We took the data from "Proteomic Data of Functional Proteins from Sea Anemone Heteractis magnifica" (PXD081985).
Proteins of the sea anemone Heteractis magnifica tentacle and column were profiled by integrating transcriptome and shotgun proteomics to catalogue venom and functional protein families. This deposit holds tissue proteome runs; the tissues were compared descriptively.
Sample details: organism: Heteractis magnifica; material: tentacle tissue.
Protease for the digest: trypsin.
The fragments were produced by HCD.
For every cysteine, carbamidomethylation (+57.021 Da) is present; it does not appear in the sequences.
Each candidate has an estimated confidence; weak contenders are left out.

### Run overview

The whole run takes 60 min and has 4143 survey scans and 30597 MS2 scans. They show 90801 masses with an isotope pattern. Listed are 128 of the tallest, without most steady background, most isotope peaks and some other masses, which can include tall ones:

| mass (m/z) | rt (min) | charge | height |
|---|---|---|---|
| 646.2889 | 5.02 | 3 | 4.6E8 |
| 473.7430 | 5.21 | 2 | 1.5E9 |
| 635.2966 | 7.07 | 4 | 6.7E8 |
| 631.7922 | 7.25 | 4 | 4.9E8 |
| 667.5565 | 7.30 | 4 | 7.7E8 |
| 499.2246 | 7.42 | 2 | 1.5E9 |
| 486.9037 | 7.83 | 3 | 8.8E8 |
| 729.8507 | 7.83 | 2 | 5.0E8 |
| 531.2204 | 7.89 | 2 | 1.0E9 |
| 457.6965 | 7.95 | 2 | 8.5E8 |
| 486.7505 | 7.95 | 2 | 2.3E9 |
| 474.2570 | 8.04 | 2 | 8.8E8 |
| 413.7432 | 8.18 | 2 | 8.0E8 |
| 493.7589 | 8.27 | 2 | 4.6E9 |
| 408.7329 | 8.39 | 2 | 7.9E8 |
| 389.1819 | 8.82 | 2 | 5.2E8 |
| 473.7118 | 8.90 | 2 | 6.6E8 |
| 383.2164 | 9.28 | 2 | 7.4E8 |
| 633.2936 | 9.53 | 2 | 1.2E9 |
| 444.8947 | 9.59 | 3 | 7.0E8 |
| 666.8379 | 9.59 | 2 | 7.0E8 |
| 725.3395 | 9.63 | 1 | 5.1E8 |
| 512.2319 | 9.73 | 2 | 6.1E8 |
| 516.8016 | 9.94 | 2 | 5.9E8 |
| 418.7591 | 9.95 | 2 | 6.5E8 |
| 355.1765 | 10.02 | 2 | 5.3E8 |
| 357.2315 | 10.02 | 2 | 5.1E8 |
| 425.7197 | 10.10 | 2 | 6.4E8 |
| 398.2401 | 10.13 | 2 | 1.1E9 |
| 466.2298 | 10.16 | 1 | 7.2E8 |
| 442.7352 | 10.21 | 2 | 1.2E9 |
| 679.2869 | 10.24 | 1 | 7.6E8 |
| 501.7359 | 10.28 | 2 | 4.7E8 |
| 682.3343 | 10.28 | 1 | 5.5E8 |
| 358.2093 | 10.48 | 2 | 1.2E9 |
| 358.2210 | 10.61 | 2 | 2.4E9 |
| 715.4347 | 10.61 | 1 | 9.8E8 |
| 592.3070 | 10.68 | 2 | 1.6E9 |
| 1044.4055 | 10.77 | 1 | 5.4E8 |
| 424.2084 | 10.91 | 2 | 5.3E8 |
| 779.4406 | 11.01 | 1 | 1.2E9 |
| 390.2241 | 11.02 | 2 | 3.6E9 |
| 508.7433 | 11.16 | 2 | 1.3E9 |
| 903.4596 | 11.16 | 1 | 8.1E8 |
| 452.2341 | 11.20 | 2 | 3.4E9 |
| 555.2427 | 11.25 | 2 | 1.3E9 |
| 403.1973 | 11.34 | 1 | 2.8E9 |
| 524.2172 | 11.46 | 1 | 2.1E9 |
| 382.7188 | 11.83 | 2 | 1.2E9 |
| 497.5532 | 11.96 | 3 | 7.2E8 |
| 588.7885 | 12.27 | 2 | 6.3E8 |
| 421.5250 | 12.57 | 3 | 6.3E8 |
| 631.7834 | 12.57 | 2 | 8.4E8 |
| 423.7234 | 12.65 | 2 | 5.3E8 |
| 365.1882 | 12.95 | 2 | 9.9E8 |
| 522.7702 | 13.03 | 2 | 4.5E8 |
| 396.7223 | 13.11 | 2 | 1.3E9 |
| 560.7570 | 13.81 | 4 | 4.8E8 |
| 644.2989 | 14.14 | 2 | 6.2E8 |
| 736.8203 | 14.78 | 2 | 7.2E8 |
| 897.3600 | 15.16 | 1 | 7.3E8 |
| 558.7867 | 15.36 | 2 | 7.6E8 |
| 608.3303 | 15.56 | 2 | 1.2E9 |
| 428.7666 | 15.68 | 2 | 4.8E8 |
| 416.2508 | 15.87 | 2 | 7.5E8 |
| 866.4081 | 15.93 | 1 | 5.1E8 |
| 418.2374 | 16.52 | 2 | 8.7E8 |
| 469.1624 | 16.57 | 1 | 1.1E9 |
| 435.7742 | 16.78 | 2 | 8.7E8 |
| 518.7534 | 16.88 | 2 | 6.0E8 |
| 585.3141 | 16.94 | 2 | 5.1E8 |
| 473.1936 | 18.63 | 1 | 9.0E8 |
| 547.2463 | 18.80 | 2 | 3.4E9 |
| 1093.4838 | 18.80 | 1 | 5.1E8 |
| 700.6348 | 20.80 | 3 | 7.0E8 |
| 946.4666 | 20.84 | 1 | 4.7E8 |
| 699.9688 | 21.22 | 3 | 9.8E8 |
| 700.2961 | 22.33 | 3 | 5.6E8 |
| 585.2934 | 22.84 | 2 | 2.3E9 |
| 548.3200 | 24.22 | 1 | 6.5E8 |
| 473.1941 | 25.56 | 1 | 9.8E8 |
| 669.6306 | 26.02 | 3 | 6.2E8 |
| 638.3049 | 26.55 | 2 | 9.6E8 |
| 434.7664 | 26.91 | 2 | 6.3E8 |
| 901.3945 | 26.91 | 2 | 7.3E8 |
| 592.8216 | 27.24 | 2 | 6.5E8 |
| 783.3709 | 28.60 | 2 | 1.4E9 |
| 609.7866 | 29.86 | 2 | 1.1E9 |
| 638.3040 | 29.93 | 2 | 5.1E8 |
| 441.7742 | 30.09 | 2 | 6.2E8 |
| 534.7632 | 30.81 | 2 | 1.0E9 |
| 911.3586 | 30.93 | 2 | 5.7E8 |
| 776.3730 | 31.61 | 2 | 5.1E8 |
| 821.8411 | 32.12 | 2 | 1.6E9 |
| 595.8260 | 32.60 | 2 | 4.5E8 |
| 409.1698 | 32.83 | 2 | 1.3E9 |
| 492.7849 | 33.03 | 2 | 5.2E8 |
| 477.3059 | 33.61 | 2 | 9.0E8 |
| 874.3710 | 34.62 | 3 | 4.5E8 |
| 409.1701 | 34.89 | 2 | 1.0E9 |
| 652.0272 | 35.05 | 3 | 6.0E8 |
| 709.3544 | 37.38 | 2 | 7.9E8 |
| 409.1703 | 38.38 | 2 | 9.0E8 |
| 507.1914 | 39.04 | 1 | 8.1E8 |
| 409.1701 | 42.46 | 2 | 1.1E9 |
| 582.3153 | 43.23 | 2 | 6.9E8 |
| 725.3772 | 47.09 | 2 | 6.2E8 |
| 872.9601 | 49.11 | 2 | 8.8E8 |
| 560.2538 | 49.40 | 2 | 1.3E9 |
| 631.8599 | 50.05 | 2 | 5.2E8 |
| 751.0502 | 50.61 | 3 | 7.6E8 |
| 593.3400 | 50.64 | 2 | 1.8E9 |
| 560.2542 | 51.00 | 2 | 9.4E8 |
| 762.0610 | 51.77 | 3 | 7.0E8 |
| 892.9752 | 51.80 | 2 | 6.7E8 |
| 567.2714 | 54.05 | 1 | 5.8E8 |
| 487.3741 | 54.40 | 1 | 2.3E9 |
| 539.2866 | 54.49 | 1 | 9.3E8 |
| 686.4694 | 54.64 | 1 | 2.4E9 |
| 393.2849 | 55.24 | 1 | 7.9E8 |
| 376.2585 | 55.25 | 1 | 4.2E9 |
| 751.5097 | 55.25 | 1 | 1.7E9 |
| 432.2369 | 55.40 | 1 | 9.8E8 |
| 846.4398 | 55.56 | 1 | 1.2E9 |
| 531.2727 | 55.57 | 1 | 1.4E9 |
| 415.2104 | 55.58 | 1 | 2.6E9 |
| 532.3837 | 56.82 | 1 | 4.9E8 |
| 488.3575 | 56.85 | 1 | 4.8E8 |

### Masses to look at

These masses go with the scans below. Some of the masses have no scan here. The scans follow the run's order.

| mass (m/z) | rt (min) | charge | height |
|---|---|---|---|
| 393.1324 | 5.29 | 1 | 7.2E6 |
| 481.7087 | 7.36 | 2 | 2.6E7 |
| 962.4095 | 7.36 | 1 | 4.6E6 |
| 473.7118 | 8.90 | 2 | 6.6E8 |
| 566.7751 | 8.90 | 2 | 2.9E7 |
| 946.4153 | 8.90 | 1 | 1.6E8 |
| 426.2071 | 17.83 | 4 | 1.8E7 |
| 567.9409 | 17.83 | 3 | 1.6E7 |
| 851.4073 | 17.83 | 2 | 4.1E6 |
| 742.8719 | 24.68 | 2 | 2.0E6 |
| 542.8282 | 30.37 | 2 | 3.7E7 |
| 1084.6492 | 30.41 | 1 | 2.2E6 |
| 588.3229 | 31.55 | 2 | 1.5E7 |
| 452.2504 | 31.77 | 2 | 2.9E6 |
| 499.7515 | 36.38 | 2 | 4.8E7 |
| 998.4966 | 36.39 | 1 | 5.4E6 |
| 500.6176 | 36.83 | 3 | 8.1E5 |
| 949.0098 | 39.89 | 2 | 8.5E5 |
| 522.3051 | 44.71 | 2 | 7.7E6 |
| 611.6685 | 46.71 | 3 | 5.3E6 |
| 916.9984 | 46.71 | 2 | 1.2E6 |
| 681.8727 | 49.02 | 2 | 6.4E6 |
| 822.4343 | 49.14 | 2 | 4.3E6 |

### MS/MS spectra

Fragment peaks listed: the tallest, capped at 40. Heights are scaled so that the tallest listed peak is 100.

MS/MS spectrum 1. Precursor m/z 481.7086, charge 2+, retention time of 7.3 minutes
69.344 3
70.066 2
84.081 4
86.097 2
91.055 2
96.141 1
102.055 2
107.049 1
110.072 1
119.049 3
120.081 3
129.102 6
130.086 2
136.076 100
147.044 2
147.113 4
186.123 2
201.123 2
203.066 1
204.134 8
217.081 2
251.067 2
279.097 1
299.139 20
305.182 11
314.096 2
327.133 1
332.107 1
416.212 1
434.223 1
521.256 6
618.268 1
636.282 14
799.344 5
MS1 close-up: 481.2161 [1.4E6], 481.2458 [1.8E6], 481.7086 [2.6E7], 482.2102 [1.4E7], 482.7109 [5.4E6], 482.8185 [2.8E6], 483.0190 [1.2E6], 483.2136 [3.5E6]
Proposed peptide: YYDSETGK (almost certain, 99%)
Fragment ions: 147.113 is y1, 204.134 is y2, 305.182 is y3, 434.223 is y4, 521.256 is y5, 636.282 is y6, 799.344 is y7, 327.133 is b2, 129.102 is y1-H2O, 130.086 is y1-NH3, 186.123 is y2-H2O, 416.212 is y4-H2O, 618.268 is y6-H2O, 299.139 is a2, 203.066 is internal-DS, 217.081 is internal-SE, 279.097 is internal-YD, 314.096 is internal-DSE-H2O, 332.107 is internal-DSE, 84.081 is imm K-NH3, 102.055 is imm E, 136.076 is imm Y

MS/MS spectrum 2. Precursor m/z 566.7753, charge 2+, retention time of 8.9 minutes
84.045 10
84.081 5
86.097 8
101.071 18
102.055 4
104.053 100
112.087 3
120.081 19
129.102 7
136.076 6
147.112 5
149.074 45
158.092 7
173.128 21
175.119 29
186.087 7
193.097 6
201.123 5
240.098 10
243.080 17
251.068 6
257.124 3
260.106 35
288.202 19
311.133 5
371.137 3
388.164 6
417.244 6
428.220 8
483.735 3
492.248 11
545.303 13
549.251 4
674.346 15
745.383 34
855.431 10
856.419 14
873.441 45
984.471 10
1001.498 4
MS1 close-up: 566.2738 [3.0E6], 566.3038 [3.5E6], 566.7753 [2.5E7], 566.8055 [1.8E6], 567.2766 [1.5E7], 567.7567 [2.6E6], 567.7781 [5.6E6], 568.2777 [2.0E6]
Proposed peptide: MQQAEQELR (almost certain, 99%)
Fragment ions: 175.119 is y1, 288.202 is y2, 417.244 is y3, 545.303 is y4, 674.346 is y5, 745.383 is y6, 873.441 is y7, 1001.498 is y8, 260.106 is b2, 388.164 is b3, 158.092 is y1-NH3, 855.431 is y7-H2O, 856.419 is y7-NH3, 428.220 is y7-H2O++, 984.471 is y8-NH3, 492.248 is y8-H2O++, 243.080 is b2-NH3, 371.137 is b3-NH3, 257.124 is internal-QQ, 84.045 is imm E-H2O, 86.097 is imm L/I, 101.071 is imm Q, 102.055 is imm E, 104.053 is imm M, 112.087 is imm R-NH3

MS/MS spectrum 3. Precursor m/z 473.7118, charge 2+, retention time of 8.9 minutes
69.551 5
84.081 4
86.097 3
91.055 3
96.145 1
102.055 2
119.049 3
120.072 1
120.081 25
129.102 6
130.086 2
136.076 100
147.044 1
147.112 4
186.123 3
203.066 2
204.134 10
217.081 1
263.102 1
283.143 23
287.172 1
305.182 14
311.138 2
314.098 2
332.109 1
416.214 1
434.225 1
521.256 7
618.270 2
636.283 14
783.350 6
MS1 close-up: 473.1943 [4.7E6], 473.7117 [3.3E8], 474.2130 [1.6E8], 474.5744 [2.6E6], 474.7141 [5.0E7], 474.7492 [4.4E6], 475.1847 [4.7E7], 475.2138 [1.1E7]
Proposed peptide: YFDSETGK (almost certain, 99%)
Fragment ions: 147.112 is y1, 204.134 is y2, 305.182 is y3, 434.225 is y4, 521.256 is y5, 636.283 is y6, 783.350 is y7, 311.138 is b2, 129.102 is y1-H2O, 130.086 is y1-NH3, 186.123 is y2-H2O, 287.172 is y3-H2O, 416.214 is y4-H2O, 618.270 is y6-H2O, 283.143 is a2, 203.066 is internal-DS, 217.081 is internal-SE, 263.102 is internal-FD, 314.098 is internal-DSE-H2O, 332.109 is internal-DSE, 84.081 is imm K-NH3, 102.055 is imm E, 120.081 is imm F, 136.076 is imm Y

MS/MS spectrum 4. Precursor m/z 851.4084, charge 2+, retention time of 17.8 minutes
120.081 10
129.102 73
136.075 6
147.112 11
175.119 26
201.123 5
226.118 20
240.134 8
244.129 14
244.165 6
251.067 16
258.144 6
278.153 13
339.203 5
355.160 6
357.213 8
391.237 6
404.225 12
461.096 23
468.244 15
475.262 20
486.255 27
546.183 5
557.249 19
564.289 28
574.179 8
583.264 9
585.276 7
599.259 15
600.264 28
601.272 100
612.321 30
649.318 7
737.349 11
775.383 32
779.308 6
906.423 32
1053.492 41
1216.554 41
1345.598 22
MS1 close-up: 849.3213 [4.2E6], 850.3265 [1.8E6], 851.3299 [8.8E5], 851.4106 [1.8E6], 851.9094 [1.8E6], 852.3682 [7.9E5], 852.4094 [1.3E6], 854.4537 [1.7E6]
Proposed peptide: LDKEFFM[Oxidation]YHASAAR (almost certain, 99%)
Fragment ions: 175.119 is y1, 404.225 is y4, 475.262 is y5, 612.321 is y6, 775.383 is y7, 1216.554 is y10, 1345.598 is y11, 737.349 is y12++, 357.213 is b3, 486.255 is b4, 600.264 is y10-NH3++, 339.203 is b3-H2O, 468.244 is b4-H2O, 201.123 is a2, 120.081 is imm F, 136.075 is imm Y

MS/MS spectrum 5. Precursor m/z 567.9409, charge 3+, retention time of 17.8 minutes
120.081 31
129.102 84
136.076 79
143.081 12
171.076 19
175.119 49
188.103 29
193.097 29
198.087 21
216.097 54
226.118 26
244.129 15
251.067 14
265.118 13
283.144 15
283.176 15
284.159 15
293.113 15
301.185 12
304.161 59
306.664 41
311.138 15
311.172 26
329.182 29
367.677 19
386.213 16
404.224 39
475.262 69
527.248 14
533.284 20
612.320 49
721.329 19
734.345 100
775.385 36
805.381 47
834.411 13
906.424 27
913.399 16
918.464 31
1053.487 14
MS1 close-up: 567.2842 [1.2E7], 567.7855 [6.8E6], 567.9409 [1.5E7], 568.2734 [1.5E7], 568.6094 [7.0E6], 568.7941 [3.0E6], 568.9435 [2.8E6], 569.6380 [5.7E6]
The same neutral mass as scan 4, at another charge and at about the same time. The peaks in common include scan 4's y1, y4, y5, y6 and y7.
Proposed peptide: LDKEFFM[Oxidation]YHASAAR (highly likely, 90%)
Fragment ions: 175.119 is y1, 404.224 is y4, 475.262 is y5, 612.320 is y6, 306.664 is y6++, 775.385 is y7, 386.213 is y4-H2O, 120.081 is imm F, 136.076 is imm Y

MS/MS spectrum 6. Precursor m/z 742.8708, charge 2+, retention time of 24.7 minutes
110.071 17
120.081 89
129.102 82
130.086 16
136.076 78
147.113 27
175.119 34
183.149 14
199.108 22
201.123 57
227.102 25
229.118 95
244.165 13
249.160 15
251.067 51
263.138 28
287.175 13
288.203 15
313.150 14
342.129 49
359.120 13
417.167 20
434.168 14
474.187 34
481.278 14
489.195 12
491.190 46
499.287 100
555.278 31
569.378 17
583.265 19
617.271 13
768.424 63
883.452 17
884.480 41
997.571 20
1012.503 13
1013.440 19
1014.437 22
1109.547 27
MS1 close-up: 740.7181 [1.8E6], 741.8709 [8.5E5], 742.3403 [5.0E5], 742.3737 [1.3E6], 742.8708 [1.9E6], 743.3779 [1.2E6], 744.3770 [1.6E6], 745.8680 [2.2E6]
Proposed peptide: VEFPEDPTAPPSAK (almost certain, 99%)
Fragment ions: 147.113 is y1, 499.287 is y5, 768.424 is y8, 883.452 is y9, 1012.503 is y10, 1109.547 is y11, 555.278 is y11++, 229.118 is b2, 129.102 is y1-H2O, 130.086 is y1-NH3, 287.175 is y3-H2O, 481.278 is y5-H2O, 201.123 is a2, 199.108 is internal-PT, 227.102 is internal-PE, 342.129 is internal-PED, 489.195 is internal-FPED, 120.081 is imm F

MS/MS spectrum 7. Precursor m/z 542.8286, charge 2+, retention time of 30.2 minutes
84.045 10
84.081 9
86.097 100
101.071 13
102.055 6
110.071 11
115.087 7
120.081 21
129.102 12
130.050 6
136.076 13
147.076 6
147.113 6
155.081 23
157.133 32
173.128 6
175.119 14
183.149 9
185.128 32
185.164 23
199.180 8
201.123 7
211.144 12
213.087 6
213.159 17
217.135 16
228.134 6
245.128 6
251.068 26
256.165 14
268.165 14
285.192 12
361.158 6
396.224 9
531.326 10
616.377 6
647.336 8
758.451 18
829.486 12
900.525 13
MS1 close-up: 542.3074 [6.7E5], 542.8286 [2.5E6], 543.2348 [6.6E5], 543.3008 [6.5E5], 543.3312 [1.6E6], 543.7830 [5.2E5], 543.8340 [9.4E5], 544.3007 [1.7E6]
Proposed peptide: ALAAGGLGSIVR (highly likely, 85%) / none of these (less likely, 15%)
Fragment ions: 175.119 is y1, 531.326 is y5, 758.451 is y8, 829.486 is y9, 900.525 is y10, 185.128 is b2, 256.165 is b3, 157.133 is a2, 173.128 is internal-SI-CO, 185.164 is internal-IV-CO, 201.123 is internal-SI, 213.159 is internal-IV, 228.134 is internal-GGL, 86.097 is imm L/I

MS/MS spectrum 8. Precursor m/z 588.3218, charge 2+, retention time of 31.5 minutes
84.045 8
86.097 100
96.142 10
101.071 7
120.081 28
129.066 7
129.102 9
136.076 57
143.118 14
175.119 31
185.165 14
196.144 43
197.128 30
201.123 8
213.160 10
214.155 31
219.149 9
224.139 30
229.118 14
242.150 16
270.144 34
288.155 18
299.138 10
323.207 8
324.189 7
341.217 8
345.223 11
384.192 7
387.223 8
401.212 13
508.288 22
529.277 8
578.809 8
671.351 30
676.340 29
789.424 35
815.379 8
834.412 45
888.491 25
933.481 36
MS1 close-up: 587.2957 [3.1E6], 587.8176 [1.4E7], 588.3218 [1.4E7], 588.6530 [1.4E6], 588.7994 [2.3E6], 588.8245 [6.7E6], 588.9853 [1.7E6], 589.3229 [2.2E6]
Proposed peptide: SSIVLFQPER (almost certain, 99%)
Fragment ions: 175.119 is y1, 401.212 is y3, 529.277 is y4, 676.340 is y5, 789.424 is y6, 888.491 is y7, 288.155 is b3, 387.223 is b4, 384.192 is y3-NH3, 270.144 is b3-H2O, 84.045 is imm E-H2O, 86.097 is imm L/I, 101.071 is imm Q, 120.081 is imm F

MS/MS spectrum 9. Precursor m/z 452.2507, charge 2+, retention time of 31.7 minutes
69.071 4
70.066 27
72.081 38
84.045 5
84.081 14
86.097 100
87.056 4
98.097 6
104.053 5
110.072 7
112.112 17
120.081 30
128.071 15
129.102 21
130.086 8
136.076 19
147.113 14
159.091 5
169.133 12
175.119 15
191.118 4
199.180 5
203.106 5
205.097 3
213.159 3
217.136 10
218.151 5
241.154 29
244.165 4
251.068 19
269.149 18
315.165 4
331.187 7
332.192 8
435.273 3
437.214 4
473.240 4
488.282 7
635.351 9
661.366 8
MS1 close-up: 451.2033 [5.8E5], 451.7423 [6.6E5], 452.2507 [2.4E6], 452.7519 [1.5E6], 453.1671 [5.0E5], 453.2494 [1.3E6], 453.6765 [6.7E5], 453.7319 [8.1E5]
Proposed peptide: [Delta:H(2)C(2)]-IEFGVNAK (highly likely, 90%)
Fragment ions: 147.113 is y1, 218.151 is y2, 332.192 is y3, 488.282 is y5, 635.351 is y6, 269.149 is b2, 473.240 is b4, 129.102 is y1-H2O, 130.086 is y1-NH3, 315.165 is y3-NH3, 112.112 is a1, 241.154 is a2, 205.097 is internal-FG, 72.081 is imm V, 84.045 is imm E-H2O, 84.081 is imm K-NH3, 86.097 is imm L/I, 87.056 is imm N, 120.081 is imm F

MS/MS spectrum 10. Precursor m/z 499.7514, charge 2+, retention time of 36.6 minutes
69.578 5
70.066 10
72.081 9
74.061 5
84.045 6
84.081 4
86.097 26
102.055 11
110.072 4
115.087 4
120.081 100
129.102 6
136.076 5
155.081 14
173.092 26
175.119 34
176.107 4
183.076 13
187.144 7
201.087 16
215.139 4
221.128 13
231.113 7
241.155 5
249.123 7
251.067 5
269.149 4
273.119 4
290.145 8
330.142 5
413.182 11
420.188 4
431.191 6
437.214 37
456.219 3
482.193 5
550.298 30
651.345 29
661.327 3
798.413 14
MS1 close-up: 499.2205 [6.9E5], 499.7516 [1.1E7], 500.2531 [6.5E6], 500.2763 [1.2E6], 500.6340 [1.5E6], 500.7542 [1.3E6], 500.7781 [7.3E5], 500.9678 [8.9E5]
Proposed peptide: EAFTLFDR (almost certain, 99%)
Fragment ions: 175.119 is y1, 290.145 is y2, 437.214 is y3, 550.298 is y4, 651.345 is y5, 798.413 is y6, 201.087 is b2, 273.119 is y2-NH3, 420.188 is y3-NH3, 183.076 is b2-H2O, 330.142 is b3-H2O, 431.191 is b4-H2O, 102.055 is a1, 173.092 is a2, 187.144 is internal-TL-CO, 215.139 is internal-TL, 221.128 is internal-FT-CO, 231.113 is internal-FT-H2O, 249.123 is internal-FT, 74.061 is imm T, 84.045 is imm E-H2O, 86.097 is imm L/I, 120.081 is imm F

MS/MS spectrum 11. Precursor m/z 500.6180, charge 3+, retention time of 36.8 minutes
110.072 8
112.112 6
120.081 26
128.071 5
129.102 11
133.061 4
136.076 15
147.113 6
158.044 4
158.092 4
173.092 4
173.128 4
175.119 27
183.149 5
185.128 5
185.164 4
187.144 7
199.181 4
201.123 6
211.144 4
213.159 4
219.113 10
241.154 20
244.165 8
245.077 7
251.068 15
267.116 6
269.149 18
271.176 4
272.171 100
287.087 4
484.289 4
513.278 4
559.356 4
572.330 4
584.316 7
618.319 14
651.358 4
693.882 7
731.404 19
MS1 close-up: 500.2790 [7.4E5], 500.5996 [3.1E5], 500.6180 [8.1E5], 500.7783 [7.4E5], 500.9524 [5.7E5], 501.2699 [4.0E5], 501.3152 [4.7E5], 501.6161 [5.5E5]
Proposed peptide: RIDQALDGASALIR picked at isotope +1 (highly likely, 85%) / none of these (less likely, 15%)
Fragment ions: 175.119 is y1, 559.356 is y5, 513.278 is b4, 584.316 is b5, 158.092 is y1-NH3, 271.176 is y2-NH3

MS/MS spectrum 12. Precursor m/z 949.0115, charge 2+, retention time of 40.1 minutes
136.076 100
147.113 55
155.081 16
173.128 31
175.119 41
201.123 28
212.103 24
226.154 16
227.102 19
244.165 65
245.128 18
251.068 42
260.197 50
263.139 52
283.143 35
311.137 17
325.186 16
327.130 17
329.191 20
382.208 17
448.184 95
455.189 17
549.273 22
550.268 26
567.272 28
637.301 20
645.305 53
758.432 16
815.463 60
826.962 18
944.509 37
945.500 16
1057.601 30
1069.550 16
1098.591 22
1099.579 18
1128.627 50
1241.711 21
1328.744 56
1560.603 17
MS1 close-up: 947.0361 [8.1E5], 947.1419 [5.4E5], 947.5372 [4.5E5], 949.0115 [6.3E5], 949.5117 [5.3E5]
Proposed peptide: DAGPGGLSLAIEGPSKADIK picked at isotope +1 (almost certain, 99%)
Fragment ions: 147.113 is y1, 260.197 is y2, 815.463 is y8, 944.509 is y9, 1057.601 is y10, 1128.627 is y11, 1241.711 is y12, 1328.744 is y13, 826.962 is y17++, 455.189 is b6, 550.268 is b7-H2O, 637.301 is b8-H2O, 212.103 is internal-GPG, 325.186 is internal-PGGL

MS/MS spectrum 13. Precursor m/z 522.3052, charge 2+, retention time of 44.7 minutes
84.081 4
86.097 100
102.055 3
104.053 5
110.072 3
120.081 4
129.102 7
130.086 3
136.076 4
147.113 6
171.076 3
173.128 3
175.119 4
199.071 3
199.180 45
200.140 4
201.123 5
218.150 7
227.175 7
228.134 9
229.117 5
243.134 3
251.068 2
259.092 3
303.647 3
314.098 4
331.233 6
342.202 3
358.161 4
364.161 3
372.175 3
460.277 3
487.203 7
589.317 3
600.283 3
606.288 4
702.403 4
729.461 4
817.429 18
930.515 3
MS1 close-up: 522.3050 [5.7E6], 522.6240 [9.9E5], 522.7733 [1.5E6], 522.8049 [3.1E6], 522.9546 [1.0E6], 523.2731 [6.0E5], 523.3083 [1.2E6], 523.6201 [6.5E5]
Proposed peptide: LIDLEELAK (almost certain, 99%)
Fragment ions: 147.113 is y1, 218.150 is y2, 331.233 is y3, 460.277 is y4, 589.317 is y5, 702.403 is y6, 817.429 is y7, 930.515 is y8, 227.175 is b2, 342.202 is b3, 129.102 is y1-H2O, 130.086 is y1-NH3, 200.140 is y2-H2O, 201.123 is y2-NH3, 199.180 is a2, 229.117 is internal-ID, 243.134 is internal-LE, 259.092 is internal-EE, 358.161 is internal-DLE, 372.175 is internal-LEE, 487.203 is internal-DLEE, 84.081 is imm K-NH3, 86.097 is imm L/I, 102.055 is imm E

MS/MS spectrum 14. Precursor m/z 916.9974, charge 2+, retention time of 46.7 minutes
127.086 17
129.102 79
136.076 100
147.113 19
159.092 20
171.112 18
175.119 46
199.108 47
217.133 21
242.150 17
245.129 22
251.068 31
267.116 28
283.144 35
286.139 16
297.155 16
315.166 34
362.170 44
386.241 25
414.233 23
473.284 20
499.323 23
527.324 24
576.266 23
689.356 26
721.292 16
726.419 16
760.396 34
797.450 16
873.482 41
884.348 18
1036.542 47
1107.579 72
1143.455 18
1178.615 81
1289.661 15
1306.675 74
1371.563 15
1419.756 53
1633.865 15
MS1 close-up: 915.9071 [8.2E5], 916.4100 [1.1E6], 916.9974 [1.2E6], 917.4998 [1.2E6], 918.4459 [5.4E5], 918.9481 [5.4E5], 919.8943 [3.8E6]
Proposed peptide: KADVLQAAYLASEVAQR (almost certain, 99%)
Fragment ions: 175.119 is y1, 473.284 is y4, 689.356 is y6, 760.396 is y7, 873.482 is y8, 1036.542 is y9, 1107.579 is y10, 1178.615 is y11, 1306.675 is y12, 1419.756 is y13, 1633.865 is y15, 315.166 is b3, 414.233 is b4, 527.324 is b5, 726.419 is b7, 797.450 is b8, 1289.661 is y12-NH3, 297.155 is b3-H2O, 386.241 is a4, 499.323 is a5, 171.112 is internal-VA, 242.150 is internal-LQ, 286.139 is internal-ADV, 136.076 is imm Y

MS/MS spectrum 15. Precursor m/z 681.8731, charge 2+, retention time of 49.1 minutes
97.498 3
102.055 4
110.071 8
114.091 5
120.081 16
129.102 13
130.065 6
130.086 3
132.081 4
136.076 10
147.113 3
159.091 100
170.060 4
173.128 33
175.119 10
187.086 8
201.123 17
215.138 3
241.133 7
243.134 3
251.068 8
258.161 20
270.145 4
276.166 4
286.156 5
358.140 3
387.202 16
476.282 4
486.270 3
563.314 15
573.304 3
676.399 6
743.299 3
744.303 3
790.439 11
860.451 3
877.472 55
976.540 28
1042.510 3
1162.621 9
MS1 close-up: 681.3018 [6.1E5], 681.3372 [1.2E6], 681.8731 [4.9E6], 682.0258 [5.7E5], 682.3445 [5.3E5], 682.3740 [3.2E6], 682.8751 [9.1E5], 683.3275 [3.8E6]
Proposed peptide: SLWVSNLSSITR (almost certain, 99%)
Fragment ions: 175.119 is y1, 276.166 is y2, 476.282 is y4, 563.314 is y5, 676.399 is y6, 790.439 is y7, 877.472 is y8, 976.540 is y9, 1162.621 is y10, 201.123 is b2, 387.202 is b3, 486.270 is b4, 573.304 is b5, 860.451 is y8-NH3, 173.128 is a2, 215.138 is internal-IT, 258.161 is internal-WV-CO, 286.156 is internal-WV, 159.091 is imm W

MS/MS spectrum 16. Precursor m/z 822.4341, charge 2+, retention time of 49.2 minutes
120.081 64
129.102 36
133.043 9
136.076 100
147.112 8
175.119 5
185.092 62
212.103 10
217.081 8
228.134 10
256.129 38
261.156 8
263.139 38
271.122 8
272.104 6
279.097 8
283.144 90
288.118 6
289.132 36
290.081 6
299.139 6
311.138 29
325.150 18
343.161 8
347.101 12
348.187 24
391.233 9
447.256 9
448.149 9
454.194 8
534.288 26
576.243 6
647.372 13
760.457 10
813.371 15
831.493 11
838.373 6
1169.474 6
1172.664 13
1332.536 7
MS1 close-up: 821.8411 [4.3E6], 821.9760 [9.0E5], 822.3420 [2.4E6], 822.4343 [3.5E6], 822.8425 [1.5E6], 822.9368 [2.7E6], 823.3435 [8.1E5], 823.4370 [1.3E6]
Proposed peptide: [Acetyl]-AAASEGGNLALLSVSNK (almost certain, 99%)
Fragment ions: 147.112 is y1, 261.156 is y2, 348.187 is y3, 447.256 is y4, 534.288 is y5, 647.372 is y6, 760.457 is y7, 831.493 is y8, 1172.664 is y12, 185.092 is b2, 256.129 is b3, 343.161 is b4, 813.371 is b9, 129.102 is y1-H2O, 325.150 is b4-H2O, 454.194 is b5-H2O, 228.134 is a3, 288.118 is internal-ASE

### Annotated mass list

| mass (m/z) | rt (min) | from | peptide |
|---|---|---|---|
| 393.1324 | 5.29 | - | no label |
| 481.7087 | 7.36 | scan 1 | YYDSETGK |
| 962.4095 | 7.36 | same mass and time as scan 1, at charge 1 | YYDSETGK |
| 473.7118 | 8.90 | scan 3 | YFDSETGK |
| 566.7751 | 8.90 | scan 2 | MQQAEQELR |
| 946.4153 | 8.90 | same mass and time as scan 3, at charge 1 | YFDSETGK |
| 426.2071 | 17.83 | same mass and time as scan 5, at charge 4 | LDKEFFM[Oxidation]YHASAAR |
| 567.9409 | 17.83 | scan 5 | LDKEFFM[Oxidation]YHASAAR |
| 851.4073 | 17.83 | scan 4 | LDKEFFM[Oxidation]YHASAAR |
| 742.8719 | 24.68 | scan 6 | VEFPEDPTAPPSAK |
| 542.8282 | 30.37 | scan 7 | ALAAGGLGSIVR |
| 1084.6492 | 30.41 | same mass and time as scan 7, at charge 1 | ALAAGGLGSIVR |
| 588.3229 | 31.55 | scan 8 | SSIVLFQPER |
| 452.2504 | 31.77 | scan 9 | [Delta:H(2)C(2)]-IEFGVNAK |
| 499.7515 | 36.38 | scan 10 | EAFTLFDR |
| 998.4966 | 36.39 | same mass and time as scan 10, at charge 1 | EAFTLFDR |
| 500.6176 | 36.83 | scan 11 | RIDQALDGASALIR picked at isotope +1 |
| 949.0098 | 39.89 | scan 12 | DAGPGGLSLAIEGPSKADIK picked at isotope +1 |
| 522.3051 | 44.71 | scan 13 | LIDLEELAK |
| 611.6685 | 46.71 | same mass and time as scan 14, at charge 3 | KADVLQAAYLASEVAQR |
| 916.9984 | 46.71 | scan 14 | KADVLQAAYLASEVAQR |
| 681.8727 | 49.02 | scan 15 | SLWVSNLSSITR |
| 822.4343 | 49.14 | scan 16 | [Acetyl]-AAASEGGNLALLSVSNK |